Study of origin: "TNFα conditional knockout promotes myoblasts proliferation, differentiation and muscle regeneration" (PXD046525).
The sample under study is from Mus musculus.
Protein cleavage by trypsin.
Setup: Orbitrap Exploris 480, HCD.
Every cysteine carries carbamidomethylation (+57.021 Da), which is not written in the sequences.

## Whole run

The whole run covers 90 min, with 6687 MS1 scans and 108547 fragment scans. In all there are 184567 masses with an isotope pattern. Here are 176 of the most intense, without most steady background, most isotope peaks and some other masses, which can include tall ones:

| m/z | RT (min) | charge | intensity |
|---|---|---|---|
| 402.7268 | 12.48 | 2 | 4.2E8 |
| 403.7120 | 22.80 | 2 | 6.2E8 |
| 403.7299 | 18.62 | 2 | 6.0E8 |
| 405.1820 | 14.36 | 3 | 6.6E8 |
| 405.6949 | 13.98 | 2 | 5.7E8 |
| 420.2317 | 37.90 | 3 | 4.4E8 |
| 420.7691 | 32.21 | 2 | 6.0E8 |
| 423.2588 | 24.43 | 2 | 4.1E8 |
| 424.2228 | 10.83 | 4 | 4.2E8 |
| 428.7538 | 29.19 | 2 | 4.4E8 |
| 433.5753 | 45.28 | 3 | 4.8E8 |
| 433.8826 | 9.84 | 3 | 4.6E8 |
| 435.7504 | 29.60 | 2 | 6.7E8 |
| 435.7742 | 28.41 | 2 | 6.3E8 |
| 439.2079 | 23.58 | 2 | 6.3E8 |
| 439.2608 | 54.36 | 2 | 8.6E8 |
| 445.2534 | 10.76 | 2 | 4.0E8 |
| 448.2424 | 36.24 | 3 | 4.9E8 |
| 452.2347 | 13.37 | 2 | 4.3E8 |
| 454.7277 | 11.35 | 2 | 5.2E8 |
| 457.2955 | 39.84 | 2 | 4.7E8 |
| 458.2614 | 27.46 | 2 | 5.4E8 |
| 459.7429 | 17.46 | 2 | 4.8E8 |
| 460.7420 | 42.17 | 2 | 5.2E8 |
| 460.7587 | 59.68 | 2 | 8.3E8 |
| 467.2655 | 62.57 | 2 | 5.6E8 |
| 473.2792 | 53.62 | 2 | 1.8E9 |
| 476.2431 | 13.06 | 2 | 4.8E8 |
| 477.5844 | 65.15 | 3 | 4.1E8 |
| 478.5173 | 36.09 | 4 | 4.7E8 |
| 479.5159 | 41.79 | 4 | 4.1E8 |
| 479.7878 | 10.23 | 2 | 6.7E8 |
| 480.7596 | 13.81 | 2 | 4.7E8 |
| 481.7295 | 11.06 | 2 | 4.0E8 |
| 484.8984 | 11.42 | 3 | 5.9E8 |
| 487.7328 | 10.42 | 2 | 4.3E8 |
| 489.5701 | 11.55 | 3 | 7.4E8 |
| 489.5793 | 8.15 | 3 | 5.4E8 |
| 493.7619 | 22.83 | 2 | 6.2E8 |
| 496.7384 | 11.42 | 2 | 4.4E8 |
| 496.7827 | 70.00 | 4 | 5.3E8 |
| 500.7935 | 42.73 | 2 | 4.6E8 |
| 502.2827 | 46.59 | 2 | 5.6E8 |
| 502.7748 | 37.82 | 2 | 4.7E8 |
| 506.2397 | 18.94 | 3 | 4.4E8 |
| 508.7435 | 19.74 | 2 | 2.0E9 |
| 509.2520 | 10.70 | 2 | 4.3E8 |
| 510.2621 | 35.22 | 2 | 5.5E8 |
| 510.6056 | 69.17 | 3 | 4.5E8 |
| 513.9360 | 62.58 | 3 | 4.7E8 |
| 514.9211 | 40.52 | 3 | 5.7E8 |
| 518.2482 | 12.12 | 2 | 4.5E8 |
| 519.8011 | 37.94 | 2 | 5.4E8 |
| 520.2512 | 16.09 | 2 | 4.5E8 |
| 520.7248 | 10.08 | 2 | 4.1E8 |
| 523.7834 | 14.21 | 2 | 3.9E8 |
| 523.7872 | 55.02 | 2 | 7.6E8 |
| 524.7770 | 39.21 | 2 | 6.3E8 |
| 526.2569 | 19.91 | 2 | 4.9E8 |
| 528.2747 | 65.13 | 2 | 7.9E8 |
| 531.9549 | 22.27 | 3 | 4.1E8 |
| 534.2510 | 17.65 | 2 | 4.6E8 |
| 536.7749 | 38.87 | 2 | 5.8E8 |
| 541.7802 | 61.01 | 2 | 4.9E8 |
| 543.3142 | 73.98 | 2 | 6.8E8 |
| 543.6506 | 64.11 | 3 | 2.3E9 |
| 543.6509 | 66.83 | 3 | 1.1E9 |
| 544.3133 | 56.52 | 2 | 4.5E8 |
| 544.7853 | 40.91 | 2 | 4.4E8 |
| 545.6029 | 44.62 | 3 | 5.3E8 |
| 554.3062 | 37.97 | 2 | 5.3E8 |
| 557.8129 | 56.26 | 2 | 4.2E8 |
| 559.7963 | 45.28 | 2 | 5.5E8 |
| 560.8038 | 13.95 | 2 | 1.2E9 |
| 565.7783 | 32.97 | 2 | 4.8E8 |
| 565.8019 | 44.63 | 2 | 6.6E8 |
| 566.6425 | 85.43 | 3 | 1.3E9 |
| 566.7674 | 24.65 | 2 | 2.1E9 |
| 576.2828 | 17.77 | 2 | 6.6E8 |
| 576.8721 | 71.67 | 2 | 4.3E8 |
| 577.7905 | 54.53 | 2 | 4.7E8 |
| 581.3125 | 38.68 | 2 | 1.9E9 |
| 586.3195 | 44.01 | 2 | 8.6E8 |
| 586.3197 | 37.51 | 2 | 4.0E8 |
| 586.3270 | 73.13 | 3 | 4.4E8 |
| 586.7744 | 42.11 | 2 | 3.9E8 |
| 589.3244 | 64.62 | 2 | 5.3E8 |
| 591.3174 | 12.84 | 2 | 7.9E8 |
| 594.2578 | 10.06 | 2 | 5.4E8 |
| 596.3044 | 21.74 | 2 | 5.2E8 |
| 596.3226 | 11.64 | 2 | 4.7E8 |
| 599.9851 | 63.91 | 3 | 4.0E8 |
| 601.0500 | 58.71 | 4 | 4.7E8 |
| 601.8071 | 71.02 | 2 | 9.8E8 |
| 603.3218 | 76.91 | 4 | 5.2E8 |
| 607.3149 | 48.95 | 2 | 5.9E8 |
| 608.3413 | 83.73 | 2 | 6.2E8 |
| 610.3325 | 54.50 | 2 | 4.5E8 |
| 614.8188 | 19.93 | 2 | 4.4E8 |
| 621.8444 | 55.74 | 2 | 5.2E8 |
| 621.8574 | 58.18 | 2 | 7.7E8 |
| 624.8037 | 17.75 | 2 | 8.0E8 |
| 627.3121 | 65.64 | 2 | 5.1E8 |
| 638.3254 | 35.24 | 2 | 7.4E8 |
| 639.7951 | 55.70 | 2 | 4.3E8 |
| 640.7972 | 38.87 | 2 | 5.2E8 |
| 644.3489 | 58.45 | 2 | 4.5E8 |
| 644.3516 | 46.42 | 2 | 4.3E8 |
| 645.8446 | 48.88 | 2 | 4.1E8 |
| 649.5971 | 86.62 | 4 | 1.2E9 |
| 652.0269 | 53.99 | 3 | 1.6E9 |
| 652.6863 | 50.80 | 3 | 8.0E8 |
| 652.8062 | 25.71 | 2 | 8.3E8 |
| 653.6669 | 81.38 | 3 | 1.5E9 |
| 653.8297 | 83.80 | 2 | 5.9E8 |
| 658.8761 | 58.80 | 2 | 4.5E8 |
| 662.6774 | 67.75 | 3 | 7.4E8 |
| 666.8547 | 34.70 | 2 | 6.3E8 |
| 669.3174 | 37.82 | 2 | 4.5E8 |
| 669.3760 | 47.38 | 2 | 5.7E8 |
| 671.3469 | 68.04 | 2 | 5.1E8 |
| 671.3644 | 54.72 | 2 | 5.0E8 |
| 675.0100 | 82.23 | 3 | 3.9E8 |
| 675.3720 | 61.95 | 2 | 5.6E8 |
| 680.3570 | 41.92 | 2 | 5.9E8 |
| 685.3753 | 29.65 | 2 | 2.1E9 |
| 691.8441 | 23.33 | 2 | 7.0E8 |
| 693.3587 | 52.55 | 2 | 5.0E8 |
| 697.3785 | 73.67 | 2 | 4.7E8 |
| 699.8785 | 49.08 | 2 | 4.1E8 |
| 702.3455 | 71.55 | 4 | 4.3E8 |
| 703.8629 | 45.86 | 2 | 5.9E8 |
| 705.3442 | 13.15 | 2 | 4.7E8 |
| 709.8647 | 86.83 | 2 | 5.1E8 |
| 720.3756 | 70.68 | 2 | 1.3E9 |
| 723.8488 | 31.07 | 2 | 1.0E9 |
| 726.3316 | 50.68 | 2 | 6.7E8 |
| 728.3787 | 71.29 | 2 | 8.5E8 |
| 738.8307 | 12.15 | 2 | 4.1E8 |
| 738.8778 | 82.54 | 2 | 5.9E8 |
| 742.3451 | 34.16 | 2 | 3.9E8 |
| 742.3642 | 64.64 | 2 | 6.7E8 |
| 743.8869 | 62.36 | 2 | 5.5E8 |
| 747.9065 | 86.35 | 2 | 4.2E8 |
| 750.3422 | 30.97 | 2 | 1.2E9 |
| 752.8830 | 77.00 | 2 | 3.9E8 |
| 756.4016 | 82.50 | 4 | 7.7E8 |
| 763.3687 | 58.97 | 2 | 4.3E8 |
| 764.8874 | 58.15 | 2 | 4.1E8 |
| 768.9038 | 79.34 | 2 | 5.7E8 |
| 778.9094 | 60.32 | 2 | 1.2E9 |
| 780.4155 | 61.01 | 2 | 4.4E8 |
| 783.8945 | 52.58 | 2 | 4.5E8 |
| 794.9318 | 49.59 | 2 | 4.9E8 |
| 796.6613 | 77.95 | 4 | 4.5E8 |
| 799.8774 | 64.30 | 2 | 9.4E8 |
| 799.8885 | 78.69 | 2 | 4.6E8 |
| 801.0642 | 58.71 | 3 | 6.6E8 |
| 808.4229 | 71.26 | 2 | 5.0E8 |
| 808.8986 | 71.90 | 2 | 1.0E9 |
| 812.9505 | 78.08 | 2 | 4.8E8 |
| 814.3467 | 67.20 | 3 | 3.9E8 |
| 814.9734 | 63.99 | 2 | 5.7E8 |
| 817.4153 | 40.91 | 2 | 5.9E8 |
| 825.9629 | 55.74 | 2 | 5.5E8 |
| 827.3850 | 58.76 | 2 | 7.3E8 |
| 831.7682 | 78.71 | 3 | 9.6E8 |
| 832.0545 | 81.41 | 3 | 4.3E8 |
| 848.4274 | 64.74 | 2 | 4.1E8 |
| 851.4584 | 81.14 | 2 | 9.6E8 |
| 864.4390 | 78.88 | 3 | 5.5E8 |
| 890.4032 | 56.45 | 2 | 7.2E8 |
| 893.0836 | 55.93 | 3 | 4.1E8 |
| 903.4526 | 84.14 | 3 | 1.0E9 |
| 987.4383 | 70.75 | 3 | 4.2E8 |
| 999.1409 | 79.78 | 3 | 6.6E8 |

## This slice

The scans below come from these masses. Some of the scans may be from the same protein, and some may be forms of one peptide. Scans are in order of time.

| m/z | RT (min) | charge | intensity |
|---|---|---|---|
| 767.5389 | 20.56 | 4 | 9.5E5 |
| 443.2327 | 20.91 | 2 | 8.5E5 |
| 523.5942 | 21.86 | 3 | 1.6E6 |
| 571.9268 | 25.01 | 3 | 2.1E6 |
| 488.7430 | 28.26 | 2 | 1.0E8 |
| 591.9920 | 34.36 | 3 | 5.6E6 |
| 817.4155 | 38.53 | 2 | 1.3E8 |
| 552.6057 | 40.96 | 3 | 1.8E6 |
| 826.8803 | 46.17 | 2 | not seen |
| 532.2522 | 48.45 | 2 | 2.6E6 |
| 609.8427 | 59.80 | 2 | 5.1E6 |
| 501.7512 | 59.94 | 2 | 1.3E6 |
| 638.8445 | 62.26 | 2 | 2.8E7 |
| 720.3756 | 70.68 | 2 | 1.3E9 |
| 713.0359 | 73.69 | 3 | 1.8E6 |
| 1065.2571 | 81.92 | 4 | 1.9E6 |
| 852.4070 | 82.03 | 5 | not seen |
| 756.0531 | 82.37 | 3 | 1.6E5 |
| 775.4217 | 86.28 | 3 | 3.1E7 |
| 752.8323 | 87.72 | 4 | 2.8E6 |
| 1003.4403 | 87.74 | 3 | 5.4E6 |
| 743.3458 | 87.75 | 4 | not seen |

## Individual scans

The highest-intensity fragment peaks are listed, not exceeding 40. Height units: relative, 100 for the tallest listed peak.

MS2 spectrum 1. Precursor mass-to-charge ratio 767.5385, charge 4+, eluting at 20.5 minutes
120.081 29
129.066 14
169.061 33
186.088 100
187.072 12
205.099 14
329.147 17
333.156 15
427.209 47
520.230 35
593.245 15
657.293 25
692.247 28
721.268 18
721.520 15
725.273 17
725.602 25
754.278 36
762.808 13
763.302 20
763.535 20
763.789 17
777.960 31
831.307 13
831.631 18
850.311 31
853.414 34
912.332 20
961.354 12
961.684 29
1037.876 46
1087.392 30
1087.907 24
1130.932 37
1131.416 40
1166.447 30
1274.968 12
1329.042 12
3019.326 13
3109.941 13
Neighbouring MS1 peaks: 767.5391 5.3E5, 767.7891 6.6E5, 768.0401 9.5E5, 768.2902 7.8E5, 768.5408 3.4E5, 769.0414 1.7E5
Putative peptide: GQFGEGCASVCDCDHSDGCDPVHGQCR
Confidence: 99%
Source protein: Platelet endothelial aggregation receptor 1 (Pear1, Q8VIK5)
Annotation: immonium F = 120.081, b2-NH3 = 169.061, b2 = 186.088, internal GE = 187.072, internal FG = 205.099, y5^2 = 329.147, b3 = 333.156, y7^2 = 427.209, y4 = 520.230, y10^2 = 593.245, y5 = 657.293, y17^3 = 692.247, y25^4 = 721.268, y25^4 M+1 = 721.520, y18^3 = 725.273, y18^3 M+1 = 725.602, y19^3 = 754.278, y13^2 = 762.808, y20^3 = 777.960, y21^3 = 831.307, y22^3 = 850.311, y7 = 853.414, y24^3 = 912.332, y25^3 = 961.354, y25^3 M+1 = 961.684, y17^2 = 1037.876, y18^2 = 1087.392, y19^2 = 1130.932, y20^2 = 1166.447, y22^2 = 1274.968

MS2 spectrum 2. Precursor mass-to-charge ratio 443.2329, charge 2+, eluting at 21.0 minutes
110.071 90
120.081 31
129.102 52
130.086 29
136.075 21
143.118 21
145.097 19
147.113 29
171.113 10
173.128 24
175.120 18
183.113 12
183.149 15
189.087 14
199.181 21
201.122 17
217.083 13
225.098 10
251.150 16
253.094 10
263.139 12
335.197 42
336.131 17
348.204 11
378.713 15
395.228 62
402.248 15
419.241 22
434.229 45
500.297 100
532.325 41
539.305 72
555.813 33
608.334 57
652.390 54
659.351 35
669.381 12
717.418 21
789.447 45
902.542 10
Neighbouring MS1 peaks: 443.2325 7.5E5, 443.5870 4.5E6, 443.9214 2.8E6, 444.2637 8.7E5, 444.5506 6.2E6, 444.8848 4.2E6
Putative peptide: ESHLRPF
Confidence: 99%
Source protein: Platelet endothelial aggregation receptor 1 (Pear1, Q8VIK5)
Annotation: immonium H = 110.071, immonium F = 120.081, a2 = 189.087, b2 = 217.083, y2 = 263.139, y5^2 = 335.197, b3-H2O = 336.131, y6^2 = 378.713, y3 = 419.241, parent-H2O^2 = 434.229, y4 = 532.325, y5 = 669.381

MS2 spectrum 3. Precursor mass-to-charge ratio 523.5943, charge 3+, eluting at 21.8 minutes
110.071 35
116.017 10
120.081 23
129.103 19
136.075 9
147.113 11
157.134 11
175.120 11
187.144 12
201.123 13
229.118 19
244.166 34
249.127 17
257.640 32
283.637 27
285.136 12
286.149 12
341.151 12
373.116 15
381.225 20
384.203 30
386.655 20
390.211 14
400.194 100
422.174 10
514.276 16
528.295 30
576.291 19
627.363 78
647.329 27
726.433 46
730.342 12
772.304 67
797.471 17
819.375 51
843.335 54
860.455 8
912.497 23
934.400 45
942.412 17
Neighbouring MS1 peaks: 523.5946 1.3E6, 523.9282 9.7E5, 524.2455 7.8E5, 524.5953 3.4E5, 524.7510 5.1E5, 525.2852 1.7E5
Putative peptide: RENPCDAVVFHPK
Confidence: 99%
Source protein: Porphobilinogen deaminase (Hmbs, P22907)
Annotation: immonium H = 110.071, immonium F = 120.081, y1-H2O = 129.103, y1 = 147.113, y2 = 244.166, b4^2 = 249.127, internal FH = 285.136, b2 = 286.149, internal PCD = 373.116, y3 = 381.225, internal VFH = 384.203, b6^2 = 386.655, b3 = 400.194, b7^2 = 422.174, y4 = 528.295, y10-H2O^2 = 576.291, y5 = 627.363, y6 = 726.433, b6 = 772.304, y7 = 797.471, b7 = 843.335, y8 = 912.497, b8 = 942.412

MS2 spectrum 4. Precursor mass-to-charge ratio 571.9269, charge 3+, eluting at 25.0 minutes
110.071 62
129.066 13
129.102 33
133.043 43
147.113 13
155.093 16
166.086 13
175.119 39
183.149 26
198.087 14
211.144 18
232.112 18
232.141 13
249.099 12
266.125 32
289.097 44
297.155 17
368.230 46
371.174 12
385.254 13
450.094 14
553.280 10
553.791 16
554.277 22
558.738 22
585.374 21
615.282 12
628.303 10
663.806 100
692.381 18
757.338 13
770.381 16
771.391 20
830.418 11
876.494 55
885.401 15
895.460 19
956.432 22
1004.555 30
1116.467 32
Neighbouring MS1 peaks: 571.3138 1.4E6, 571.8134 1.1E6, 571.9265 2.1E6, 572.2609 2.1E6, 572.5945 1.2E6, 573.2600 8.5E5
Putative peptide: GACVPLCAQECVHGR
Confidence: 99%
Source protein: Platelet endothelial aggregation receptor 1 (Pear1, Q8VIK5)
Annotation: immonium H = 110.071, b2 = 129.066, immonium C(cam) = 133.043, y1 = 175.119, internal PL-CO = 183.149, internal PL = 211.144, y2 = 232.141, b3 = 289.097, internal PLC = 371.174, y9^2 = 558.738, y10^2 = 615.282, y5 = 628.303, y11^2 = 663.806, y6 = 757.338, y7 = 885.401, y8 = 956.432, y9 = 1116.467

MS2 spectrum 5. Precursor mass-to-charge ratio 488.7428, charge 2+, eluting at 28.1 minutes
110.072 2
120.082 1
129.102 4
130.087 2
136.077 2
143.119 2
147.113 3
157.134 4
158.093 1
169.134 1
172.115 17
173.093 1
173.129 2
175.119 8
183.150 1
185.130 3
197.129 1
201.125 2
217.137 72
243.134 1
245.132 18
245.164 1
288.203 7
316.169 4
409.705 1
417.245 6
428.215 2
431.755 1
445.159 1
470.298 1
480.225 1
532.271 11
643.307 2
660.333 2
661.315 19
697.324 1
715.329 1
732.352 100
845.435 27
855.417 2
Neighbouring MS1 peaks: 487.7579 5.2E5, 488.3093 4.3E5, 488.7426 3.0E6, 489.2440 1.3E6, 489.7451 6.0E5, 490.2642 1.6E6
Putative peptide: MLAEDELR
Confidence: 99%
Source protein: ADP-ribosylation factor 1 (Arf1, P84078) (or a close relative)
Annotation: internal LA-CO = 157.134, y1-NH3 = 158.093, y1 = 175.119, internal LA = 185.130, a2 = 217.137, internal EL = 243.134, b2 = 245.132, y2 = 288.203, b3 = 316.169, y3 = 417.245, internal AEDE = 445.159, parent-NH3^2 = 480.225, y4 = 532.271, y5-H2O = 643.307, y5 = 661.315, y6-NH3 = 715.329, y6 = 732.352, y7 = 845.435

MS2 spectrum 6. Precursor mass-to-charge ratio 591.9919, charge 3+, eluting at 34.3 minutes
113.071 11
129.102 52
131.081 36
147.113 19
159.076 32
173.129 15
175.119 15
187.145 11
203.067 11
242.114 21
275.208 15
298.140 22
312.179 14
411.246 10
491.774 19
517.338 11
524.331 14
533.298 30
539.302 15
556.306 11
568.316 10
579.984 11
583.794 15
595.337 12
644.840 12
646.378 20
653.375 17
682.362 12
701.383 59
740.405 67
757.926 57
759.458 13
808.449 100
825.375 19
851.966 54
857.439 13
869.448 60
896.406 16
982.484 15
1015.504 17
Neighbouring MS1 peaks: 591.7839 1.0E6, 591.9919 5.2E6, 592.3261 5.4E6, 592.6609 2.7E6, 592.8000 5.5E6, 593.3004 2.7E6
Putative peptide: ASTLLRDEELEEIKK
Confidence: 99%
Source protein: Calcineurin B homologous protein 1 (Chp1, P61022)
Annotation: y1-H2O = 129.102, a2 = 131.081, y1 = 147.113, b2 = 159.076, b3-H2O = 242.114, y2 = 275.208, y4 = 517.338, y13^3 = 539.302, y14^3 = 568.316, y10^2 = 644.840, y5 = 646.378, y11^2 = 701.383, y12^2 = 757.926, y6 = 759.458, y13^2 = 808.449, y14^2 = 851.966, b9 = 1015.504
Probably co-isolated: DSLESELVHR (2+), giving y1 = 175.119, b2 = 203.067, y2 = 312.179, y3 = 411.246, y4 = 524.331, y5 = 653.375, y6 = 740.405, y7 = 869.448

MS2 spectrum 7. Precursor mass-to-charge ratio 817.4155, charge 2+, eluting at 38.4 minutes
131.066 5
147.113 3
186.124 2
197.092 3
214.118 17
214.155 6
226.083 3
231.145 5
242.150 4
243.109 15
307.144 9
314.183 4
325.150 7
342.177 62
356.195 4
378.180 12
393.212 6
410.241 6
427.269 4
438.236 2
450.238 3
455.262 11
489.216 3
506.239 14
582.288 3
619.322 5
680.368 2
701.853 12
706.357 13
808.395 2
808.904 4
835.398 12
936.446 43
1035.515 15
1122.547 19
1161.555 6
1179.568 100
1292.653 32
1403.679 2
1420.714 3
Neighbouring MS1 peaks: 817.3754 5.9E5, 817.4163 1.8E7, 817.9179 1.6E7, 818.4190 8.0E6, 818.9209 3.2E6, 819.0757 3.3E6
Putative peptide: VNQIGSVTESLQACK
Confidence: 50%
Other possibilities: VNQIGSVTESIQACK, probability 50%
Source protein: Alpha-enolase (Eno1, P17182) (or a close relative)
Annotation under the best match: y1 = 147.113, a2 = 186.124, b2-NH3 = 197.092, b2 = 214.118, internal QI-CO = 214.155, internal QI = 242.150, internal NQ = 243.109, y2 = 307.144, a3 = 314.183, b3-NH3 = 325.150, b3 = 342.177, internal NQI = 356.195, y3 = 378.180, a4 = 427.269, b4-NH3 = 438.236, b4 = 455.262, y4-NH3 = 489.216, y4 = 506.239, b6-NH3 = 582.288, y5 = 619.322, b7-H2O = 680.368, y13-H2O^2 = 701.853, y6 = 706.357, parent-NH3^2 = 808.904, y7 = 835.398, y8 = 936.446, y9 = 1035.515, y10 = 1122.547, y11-H2O = 1161.555, y11 = 1179.568, y12 = 1292.653, y13-NH3 = 1403.679, y13 = 1420.714

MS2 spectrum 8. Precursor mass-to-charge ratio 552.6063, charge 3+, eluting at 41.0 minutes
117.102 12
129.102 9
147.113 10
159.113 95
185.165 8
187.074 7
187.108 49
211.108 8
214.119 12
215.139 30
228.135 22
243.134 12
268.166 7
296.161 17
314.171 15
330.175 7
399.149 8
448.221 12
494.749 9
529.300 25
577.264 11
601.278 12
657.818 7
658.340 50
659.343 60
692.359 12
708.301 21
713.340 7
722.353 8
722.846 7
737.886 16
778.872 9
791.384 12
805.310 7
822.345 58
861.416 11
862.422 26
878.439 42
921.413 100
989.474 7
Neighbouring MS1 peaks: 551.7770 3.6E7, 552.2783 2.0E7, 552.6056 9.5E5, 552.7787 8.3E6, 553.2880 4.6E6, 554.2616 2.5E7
Putative peptide: VNQIGSVTESLQACK, carrying a sodium ion in place of a proton (+21.982 Da) at an undetermined site
Confidence: 20%
Other possibilities: VNQIGSVTESIQACK with a sodium ion in place of a proton (+21.982 Da) (unlocalised), probability 20%; anything else, probability 60%
Source protein: Alpha-enolase (Eno1, P17182) (or a close relative), if the peptide is right
Annotation under the best match: y1-H2O = 129.102, y1 = 147.113, b2 = 214.119, y11^2 = 601.278, y12^2 = 657.818, y13-NH3^2 = 713.340, y14^2 = 778.872

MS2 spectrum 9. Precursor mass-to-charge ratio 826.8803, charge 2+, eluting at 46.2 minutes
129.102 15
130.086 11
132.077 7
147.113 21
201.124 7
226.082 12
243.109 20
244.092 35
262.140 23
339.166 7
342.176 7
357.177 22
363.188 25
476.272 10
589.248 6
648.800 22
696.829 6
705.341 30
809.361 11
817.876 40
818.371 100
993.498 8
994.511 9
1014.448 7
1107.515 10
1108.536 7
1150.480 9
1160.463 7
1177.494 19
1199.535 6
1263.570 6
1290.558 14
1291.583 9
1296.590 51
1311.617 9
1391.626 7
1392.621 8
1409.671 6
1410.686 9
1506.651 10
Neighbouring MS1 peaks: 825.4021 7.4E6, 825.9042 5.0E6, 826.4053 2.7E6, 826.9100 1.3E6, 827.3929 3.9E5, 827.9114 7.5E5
Putative peptide: QDLPNAMNAAEITDK plus a sodium ion in place of a proton (+21.982 Da), site not determined
Confidence: 90%
Source protein: ADP-ribosylation factor 1 (Arf1, P84078) (or a close relative)
Annotation: y1-H2O = 129.102, y1-NH3 = 130.086, y1 = 147.113, b2-H2O = 226.082, b2 = 244.092, y2 = 262.140, b3-H2O = 339.166, b3 = 357.177, y3 = 363.188, y4 = 476.272, y12^2 = 648.800, y13-NH3^2 = 696.829, y13^2 = 705.341, parent-H2O^2 = 817.876, parent-NH3^2 = 818.371, y9 = 1014.448, b11-NH3 = 1160.463, b11 = 1177.494, y11 = 1199.535, y12 = 1296.590, b13 = 1391.626, b13 M+1 = 1392.621, y13 = 1409.671, y13 M+1 = 1410.686, b14 = 1506.651

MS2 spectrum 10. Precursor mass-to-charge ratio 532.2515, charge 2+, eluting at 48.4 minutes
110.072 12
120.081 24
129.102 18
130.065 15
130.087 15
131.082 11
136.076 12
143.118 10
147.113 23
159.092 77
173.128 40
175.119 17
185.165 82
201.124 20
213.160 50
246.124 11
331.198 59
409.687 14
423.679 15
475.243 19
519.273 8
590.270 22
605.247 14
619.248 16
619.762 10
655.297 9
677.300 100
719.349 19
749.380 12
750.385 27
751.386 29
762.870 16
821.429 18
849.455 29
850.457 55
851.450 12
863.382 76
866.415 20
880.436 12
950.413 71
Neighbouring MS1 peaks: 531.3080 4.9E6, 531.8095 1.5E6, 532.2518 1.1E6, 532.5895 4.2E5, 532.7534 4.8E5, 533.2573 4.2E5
Putative peptide: LSWSDNWR
Confidence: 99%
Source protein: 5'(3')-deoxyribonucleotidase, cytosolic type (Nt5c, Q9JM14)
Annotation: immonium W = 159.092, a2 = 173.128, y1 = 175.119, b2 = 201.124, y6-NH3^2 = 423.679, y3 = 475.243, y4 = 590.270, y5 = 677.300, y6 = 863.382, y7 = 950.413

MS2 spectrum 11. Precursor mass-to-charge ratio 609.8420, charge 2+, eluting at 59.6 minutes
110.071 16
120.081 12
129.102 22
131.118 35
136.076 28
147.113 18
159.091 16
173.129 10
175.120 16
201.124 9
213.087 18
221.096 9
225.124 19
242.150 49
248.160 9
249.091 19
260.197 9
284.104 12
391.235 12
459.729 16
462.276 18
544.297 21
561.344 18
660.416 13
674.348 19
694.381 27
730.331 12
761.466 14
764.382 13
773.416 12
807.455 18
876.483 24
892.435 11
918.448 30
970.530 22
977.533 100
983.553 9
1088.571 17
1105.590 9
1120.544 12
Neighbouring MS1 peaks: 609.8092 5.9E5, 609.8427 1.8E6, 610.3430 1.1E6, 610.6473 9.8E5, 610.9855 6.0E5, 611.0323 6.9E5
Putative peptide: IQTDTVVAMLK
Confidence: 99%
Source protein: Porphobilinogen deaminase (Hmbs, P22907)
Annotation: y1-H2O = 129.102, y1 = 147.113, internal TV-CO = 173.129, internal TV = 201.124, b2-NH3 = 225.124, b2 = 242.150, y2 = 260.197, y3 = 391.235, y4 = 462.276, y10-H2O^2 = 544.297, y5 = 561.344, y6 = 660.416, y7 = 761.466, y8 = 876.483, y9 = 977.533, y10-NH3 = 1088.571, y10 = 1105.590

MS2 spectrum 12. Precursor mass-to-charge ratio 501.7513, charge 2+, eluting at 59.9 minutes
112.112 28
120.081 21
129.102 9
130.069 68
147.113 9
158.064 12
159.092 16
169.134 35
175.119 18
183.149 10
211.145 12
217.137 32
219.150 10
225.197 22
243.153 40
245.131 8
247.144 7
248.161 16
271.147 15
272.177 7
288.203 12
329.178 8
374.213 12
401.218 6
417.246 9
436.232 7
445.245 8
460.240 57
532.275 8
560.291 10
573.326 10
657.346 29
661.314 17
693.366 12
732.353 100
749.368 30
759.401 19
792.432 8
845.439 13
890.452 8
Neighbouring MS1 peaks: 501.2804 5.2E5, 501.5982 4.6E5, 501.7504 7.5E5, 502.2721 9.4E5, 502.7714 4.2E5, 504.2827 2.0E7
Compared with scan 5, the neutral mass is about 26.02 Da heavier. Shared peaks include that scan's y1, y2, y3, y4, y5, y6 and y7. Shifted by that mass: that scan's b2 to 271.147.
Putative peptide: [Delta:H(2)C(2)]-MLAEDELR
Confidence: 85%
Other possibilities: anything else, probability 15%
Source protein: ADP-ribosylation factor 1 (Arf1, P84078) (or a close relative)
Annotation: a1 = 130.069, b1 = 158.064, y1 = 175.119, a2 = 243.153, b2 = 271.147, y2 = 288.203, y3 = 417.246, y4 = 532.275, y5 = 661.314, y6 = 732.353, y7 = 845.439

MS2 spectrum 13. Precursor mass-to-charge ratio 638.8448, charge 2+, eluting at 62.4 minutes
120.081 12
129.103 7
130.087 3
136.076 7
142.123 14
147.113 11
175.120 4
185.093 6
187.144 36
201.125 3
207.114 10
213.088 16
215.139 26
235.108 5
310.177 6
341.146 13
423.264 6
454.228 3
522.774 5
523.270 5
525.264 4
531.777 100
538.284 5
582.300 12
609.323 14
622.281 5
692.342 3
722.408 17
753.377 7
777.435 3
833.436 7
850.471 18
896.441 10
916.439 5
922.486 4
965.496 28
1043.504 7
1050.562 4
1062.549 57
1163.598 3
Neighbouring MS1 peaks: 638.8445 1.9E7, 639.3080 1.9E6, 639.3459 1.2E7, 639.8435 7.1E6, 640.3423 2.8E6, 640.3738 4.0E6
Putative peptide: ITPDQLADLYK
Confidence: 99%
Source protein: Alpha-enolase (Eno1, P17182)
Annotation: y1-H2O = 129.103, y1-NH3 = 130.087, immonium Y = 136.076, y1 = 147.113, internal PD-CO = 185.093, a2 = 187.144, internal PD = 213.088, b2 = 215.139, y2 = 310.177, internal PDQ = 341.146, y3 = 423.264, internal PDQL = 454.228, y9-H2O^2 = 522.774, internal PDQLA = 525.264, y9^2 = 531.777, y4 = 538.284, y10^2 = 582.300, y5 = 609.323, y6 = 722.408, y7-NH3 = 833.436, y7 = 850.471, y8 = 965.496, y9 = 1062.549, y10 = 1163.598

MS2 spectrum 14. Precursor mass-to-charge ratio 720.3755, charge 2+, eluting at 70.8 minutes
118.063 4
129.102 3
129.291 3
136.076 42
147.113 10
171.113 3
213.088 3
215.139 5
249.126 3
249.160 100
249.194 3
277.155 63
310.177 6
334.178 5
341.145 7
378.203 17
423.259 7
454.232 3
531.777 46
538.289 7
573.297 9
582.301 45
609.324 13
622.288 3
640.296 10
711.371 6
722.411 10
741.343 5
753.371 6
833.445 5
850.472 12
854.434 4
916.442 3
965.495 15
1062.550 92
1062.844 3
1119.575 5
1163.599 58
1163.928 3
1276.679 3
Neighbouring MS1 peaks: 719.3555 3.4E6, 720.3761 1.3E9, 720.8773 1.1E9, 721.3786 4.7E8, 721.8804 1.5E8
Relative to scan 13, this peptide measures about 163.06 Da heavier. The peaks in common include that scan's y5, y6, y7, y8, y9, y9^2, y10 and y10^2. Moved by the same mass: that scan's b2 to 378.203 (b3 here).
Putative peptide: YITPDQLADLYK
Confidence: 99%
Source protein: Alpha-enolase (Eno1, P17182)
Annotation: y1-H2O = 129.102, immonium Y = 136.076, y1 = 147.113, internal PD = 213.088, internal IT = 215.139, a2 = 249.160, b2 = 277.155, y2 = 310.177, internal PDQ = 341.145, b3 = 378.203, y3 = 423.259, internal PDQL = 454.232, y9^2 = 531.777, y4 = 538.289, y10-H2O^2 = 573.297, y10^2 = 582.301, y5 = 609.324, internal PDQLAD = 640.296, parent-H2O^2 = 711.371, y6 = 722.411, y7-NH3 = 833.445, y7 = 850.472, y8 = 965.495, y9 = 1062.550, y10 = 1163.599, y11 = 1276.679

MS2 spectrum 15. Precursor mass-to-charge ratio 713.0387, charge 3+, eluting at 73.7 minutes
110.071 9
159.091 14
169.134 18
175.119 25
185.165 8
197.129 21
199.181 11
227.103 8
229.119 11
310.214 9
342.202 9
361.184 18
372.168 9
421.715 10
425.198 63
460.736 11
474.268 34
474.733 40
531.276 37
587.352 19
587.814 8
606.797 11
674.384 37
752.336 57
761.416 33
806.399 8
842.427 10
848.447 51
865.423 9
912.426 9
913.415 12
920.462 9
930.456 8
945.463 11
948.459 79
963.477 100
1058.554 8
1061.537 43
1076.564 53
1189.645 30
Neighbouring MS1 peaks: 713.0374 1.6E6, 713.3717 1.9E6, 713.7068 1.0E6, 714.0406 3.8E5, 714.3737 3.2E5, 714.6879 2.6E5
Putative peptide: no confident match

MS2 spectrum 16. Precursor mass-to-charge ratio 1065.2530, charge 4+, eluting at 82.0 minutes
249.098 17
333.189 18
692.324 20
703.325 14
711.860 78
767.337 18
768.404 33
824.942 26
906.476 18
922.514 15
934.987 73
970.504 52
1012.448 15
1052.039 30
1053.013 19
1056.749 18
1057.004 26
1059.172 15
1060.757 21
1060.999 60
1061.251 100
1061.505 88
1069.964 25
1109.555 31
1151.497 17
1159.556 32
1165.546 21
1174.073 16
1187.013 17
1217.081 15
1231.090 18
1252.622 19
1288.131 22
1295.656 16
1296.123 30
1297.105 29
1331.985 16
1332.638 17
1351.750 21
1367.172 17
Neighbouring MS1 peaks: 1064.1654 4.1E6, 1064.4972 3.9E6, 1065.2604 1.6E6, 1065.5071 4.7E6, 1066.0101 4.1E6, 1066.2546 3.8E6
Putative peptide: QHEEFIWLHDSFVENEDYAGYIIPPAPPRPDFDASR
Confidence: 90%
Source protein: Sorting nexin-6 (Snx6, Q6P8X1)
Annotation: b2-NH3 = 249.098, y3 = 333.189, y13^2 = 711.860, b6-NH3 = 767.337, y14^2 = 768.404, y15^2 = 824.942, y16^2 = 906.476, y17^2 = 934.987, y18^2 = 970.504, b16-NH3^2 = 1012.448, y19^2 = 1052.039, y28^3 = 1059.172, parent-H2O^4 = 1060.757, parent-NH3^4 = 1060.999, parent-NH3^4 M+1 = 1061.251, parent-NH3^4 M+2 = 1061.505, b17-NH3^2 = 1069.964, y20^2 = 1109.555, b18-NH3^2 = 1151.497, y21-NH3^2 = 1165.546, y21^2 = 1174.073, b19-NH3^2 = 1187.013, y22^2 = 1231.090

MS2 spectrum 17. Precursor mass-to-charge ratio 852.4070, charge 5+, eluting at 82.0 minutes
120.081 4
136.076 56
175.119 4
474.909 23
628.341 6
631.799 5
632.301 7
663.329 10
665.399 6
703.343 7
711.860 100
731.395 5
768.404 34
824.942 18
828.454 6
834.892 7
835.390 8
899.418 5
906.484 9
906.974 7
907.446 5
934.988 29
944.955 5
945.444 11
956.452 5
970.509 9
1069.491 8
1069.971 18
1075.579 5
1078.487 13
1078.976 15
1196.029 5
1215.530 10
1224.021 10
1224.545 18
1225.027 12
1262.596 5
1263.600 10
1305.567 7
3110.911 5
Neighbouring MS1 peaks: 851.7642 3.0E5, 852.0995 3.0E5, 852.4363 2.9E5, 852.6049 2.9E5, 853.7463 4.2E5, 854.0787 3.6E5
The same neutral mass as scan 16, at another charge and at about the same time. The peaks in common include that scan's y13^2, y14^2, y15^2, y16^2, y17^2 and y18^2.
Putative peptide: QHEEFIWLHDSFVENEDYAGYIIPPAPPRPDFDASR
Confidence: 90%
Source protein: Sorting nexin-6 (Snx6, Q6P8X1)
Annotation: immonium F = 120.081, immonium Y = 136.076, y1 = 175.119, y13^3 = 474.909, y12^2 = 663.329, y13-NH3^2 = 703.343, y13^2 = 711.860, y14^2 = 768.404, y15^2 = 824.942, b13^2 = 834.892, b13^2 M+1 = 835.390, b14^2 = 899.418, y16^2 = 906.484, y17^2 = 934.988, y8-H2O = 945.444, b15^2 = 956.452, y18^2 = 970.509, b17-NH3^2 = 1069.971, b17^2 = 1078.487, b20-NH3^2 = 1215.530, b20^2 = 1224.021, b21^2 = 1305.567

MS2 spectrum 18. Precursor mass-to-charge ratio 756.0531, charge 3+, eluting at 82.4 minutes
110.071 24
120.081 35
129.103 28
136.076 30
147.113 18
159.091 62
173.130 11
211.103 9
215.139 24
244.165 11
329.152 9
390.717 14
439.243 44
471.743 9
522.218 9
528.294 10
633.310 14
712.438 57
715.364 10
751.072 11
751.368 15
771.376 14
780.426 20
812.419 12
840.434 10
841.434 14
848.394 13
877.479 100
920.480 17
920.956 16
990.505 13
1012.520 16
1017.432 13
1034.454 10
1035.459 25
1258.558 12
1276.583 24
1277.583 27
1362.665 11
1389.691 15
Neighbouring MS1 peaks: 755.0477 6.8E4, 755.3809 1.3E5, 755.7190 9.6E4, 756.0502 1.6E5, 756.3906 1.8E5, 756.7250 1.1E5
Putative peptide: EIWGVEPSDLQIPPPNLPKD with a sodium ion in place of a proton (+21.982 Da) (unlocalised)
Confidence: 40%
Other possibilities: anything else, probability 60%
Source protein: Glycogen phosphorylase, brain form (Pygb, Q8CI94), if the peptide is right
Annotation: immonium W = 159.091, a2 = 215.139, y7^2 = 390.717, y8^2 = 439.243, y7 = 780.426, y8 = 877.479, b9-H2O = 1017.432, b11 = 1276.583, b11 M+1 = 1277.583

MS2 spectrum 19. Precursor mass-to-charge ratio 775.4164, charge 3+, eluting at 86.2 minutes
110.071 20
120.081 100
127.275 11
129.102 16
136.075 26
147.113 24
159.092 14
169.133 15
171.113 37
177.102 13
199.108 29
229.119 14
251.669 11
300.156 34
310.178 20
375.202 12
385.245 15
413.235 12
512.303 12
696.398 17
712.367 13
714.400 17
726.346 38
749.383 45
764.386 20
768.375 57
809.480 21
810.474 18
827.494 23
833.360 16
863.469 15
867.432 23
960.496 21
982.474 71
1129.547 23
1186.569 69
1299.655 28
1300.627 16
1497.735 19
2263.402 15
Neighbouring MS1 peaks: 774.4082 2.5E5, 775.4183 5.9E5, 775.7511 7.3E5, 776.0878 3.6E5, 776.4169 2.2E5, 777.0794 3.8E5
Putative peptide: LGEIVTTIPTIGFN[Deamidated]VETVEYK
Confidence: 99%
Source protein: ADP-ribosylation factor 1 (Arf1, P84078) (or a close relative)
Annotation: immonium F = 120.081, y1-H2O = 129.102, immonium Y = 136.075, y1 = 147.113, b2 = 171.113, internal PT = 199.108, internal VE = 229.119, b3 = 300.156, y2 = 310.178, a4 = 385.245, b4 = 413.235, b5 = 512.303, b7-H2O = 696.398, b7 = 714.400, y13^2 = 749.383, y6 = 768.375, b8-H2O = 809.480, b8 = 827.494, y7 = 867.432, y8 = 982.474, y9 = 1129.547, y10 = 1186.569, y11 = 1299.655, y13 = 1497.735

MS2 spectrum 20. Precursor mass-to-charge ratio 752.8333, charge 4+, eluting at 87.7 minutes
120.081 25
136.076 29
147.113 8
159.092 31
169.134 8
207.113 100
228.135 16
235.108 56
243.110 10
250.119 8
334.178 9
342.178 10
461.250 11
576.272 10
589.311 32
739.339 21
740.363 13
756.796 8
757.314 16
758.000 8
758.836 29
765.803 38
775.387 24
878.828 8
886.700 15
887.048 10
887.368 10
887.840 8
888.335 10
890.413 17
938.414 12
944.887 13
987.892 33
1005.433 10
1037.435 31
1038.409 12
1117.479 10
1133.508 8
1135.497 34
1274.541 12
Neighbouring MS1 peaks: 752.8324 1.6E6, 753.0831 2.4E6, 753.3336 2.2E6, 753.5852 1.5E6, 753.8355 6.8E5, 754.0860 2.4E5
Putative peptide: SFVQNYPVVSIEDPFDQDDWGAWQK, carrying a calcium ion in place of two protons (+37.947 Da) at an undetermined site
Confidence: 90%
Source protein: Alpha-enolase (Eno1, P17182)
Annotation: immonium F = 120.081, immonium Y = 136.076, y1 = 147.113, immonium W = 159.092, a2 = 207.113, internal VQ = 228.135, b2 = 235.108, internal QN = 243.110, b3 = 334.178, internal VQN = 342.178, y3 = 461.250, b5 = 576.272, y5 = 589.311, b6 = 739.339, y6 = 775.387, y14-H2O^2 = 878.828, y14^2 = 887.840, y14^2 M+1 = 888.335, y7 = 890.413, y16^2 = 987.892, y8 = 1005.433, y17^2 = 1037.435, y9 = 1133.508, y19^2 = 1135.497

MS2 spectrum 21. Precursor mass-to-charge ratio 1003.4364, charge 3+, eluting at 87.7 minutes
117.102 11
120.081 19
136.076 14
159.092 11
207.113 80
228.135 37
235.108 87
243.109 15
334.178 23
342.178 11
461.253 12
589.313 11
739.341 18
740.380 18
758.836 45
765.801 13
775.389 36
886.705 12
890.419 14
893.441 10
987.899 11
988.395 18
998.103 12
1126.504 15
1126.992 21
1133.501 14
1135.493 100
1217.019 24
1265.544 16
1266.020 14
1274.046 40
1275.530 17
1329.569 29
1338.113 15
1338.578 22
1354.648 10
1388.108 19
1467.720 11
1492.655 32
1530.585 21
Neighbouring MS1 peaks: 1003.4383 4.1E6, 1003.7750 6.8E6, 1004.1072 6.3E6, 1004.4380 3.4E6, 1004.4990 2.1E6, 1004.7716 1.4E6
Same neutral mass as scan 20, in a different charge state and at about the same time. A modification may sit on another residue here, which would move the fragments between the two sites. Shared peaks include that scan's b6, y3, y5, y6, y7, y9, y16^2 and y19^2.
Putative peptide: SFVQNYPVVSIEDPFDQDDWGAWQK with a calcium ion in place of two protons (+37.947 Da); the site is not settled
Confidence: 90%
Source protein: Alpha-enolase (Eno1, P17182)
Annotation: immonium F = 120.081, immonium Y = 136.076, immonium W = 159.092, a2 = 207.113, internal VQ = 228.135, b2 = 235.108, internal QN = 243.109, b3 = 334.178, internal VQN = 342.178, y3 = 461.253, y5 = 589.313, b6 = 739.341, y6 = 775.389, y7 = 890.419, y16^2 = 987.899, y16^2 M+1 = 988.395, y19-NH3^2 = 1126.992, y9 = 1133.501, y19^2 = 1135.493, y20^2 = 1217.019, y21-NH3^2 = 1265.544, y21^2 = 1274.046, y22-NH3^2 = 1329.569, y12 = 1492.655

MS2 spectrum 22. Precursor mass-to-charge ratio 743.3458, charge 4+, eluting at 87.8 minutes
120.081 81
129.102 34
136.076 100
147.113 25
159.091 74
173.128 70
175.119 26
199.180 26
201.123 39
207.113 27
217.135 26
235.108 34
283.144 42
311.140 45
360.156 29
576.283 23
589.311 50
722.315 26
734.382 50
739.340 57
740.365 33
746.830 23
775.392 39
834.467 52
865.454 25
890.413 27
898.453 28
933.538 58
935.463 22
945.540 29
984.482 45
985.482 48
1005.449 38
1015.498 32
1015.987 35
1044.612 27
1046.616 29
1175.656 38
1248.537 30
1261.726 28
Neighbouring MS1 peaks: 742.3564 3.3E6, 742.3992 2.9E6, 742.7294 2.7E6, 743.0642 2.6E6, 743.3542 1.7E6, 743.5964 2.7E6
Relative to scan 21, this peptide measures about 37.93 Da lighter. The peaks in common include scan 21's b2, b6, y5, y6 and y7.
Putative peptide: SFVQNYPVVSIEDPFDQDDWGAWQK
Confidence: 90%
Source protein: Alpha-enolase (Eno1, P17182)
Annotation: immonium F = 120.081, y1-H2O = 129.102, immonium Y = 136.076, y1 = 147.113, immonium W = 159.091, internal SI-CO = 173.128, internal SI = 201.123, a2 = 207.113, b2 = 235.108, internal DPF = 360.156, b5 = 576.283, y5 = 589.311, b6-NH3 = 722.315, b6 = 739.340, y12^2 = 746.830, y6 = 775.392, y7 = 890.413, b8 = 935.463, y8 = 1005.449, y10 = 1248.537

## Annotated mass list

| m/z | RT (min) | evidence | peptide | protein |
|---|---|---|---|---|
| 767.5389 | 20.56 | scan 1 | GQFGEGCASVCDCDHSDGCDPVHGQCR | Pear1 |
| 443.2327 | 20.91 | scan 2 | ESHLRPF | Pear1 |
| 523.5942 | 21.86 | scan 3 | RENPCDAVVFHPK | Hmbs |
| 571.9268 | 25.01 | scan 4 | GACVPLCAQECVHGR | Pear1 |
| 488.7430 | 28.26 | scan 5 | MLAEDELR | Arf1 (or a close relative) |
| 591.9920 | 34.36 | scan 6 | ASTLLRDEELEEIKK | Chp1 |
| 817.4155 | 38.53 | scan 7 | VNQIGSVTESLQACK (I or L uncertain) | Eno1 (or a close relative) |
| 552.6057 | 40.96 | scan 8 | VNQIGSVTESLQACK, carrying a sodium ion in place of a proton (+21.982 Da) at an undetermined site (only a guess) | Eno1 (or a close relative), if the peptide is right |
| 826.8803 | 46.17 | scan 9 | QDLPNAMNAAEITDK and a sodium ion in place of a proton (+21.982 Da), position not fixed by the fragments | Arf1 (or a close relative) |
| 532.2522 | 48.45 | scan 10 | LSWSDNWR | Nt5c |
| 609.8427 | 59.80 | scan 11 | IQTDTVVAMLK | Hmbs |
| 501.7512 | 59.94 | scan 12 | [Delta:H(2)C(2)]-MLAEDELR | Arf1 (or a close relative) |
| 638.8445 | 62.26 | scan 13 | ITPDQLADLYK | Eno1 |
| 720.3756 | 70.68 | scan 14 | YITPDQLADLYK | Eno1 |
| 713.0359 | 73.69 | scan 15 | unlabelled | - |
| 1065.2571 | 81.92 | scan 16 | QHEEFIWLHDSFVENEDYAGYIIPPAPPRPDFDASR | Snx6 |
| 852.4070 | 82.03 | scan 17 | QHEEFIWLHDSFVENEDYAGYIIPPAPPRPDFDASR | Snx6 |
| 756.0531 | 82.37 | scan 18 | EIWGVEPSDLQIPPPNLPKD plus a sodium ion in place of a proton (+21.982 Da), site not determined (only a guess) | Pygb, if the peptide is right |
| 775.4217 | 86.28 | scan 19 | LGEIVTTIPTIGFN[Deamidated]VETVEYK | Arf1 (or a close relative) |
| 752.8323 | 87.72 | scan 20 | SFVQNYPVVSIEDPFDQDDWGAWQK plus a calcium ion in place of two protons (+37.947 Da), site not determined | Eno1 |
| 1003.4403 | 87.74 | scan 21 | SFVQNYPVVSIEDPFDQDDWGAWQK with a calcium ion in place of two protons (+37.947 Da); the site is not settled | Eno1 |
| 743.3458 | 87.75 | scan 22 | SFVQNYPVVSIEDPFDQDDWGAWQK | Eno1 |

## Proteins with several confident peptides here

- Scans 1, 2 and 4: 3 peptides of Platelet endothelial aggregation receptor 1 (Pear1, Q8VIK5). These scans cover residues 39-45, 97-111 and 525-551 of its 1034 residues.
- Scans 3 and 11: 2 peptides of Porphobilinogen deaminase (Hmbs, P22907). These scans cover residues 33-43 and 116-128 of its 361 residues.
- Scans 5, 9, 12 and 19: 3 peptides of ADP-ribosylation factor 1 (Arf1, P84078). These scans cover residues 39-59, 110-117 and 128-142 of its 181 residues. Each could also come from a close relative.
- Scans 7, 13, 14, 20, 21 and 22: 4 peptides of Alpha-enolase (Eno1, P17182). These scans cover residues 270-306 and 344-358 of its 434 residues. 1 of the peptides could also come from a close relative. Scan 8 may belong here too.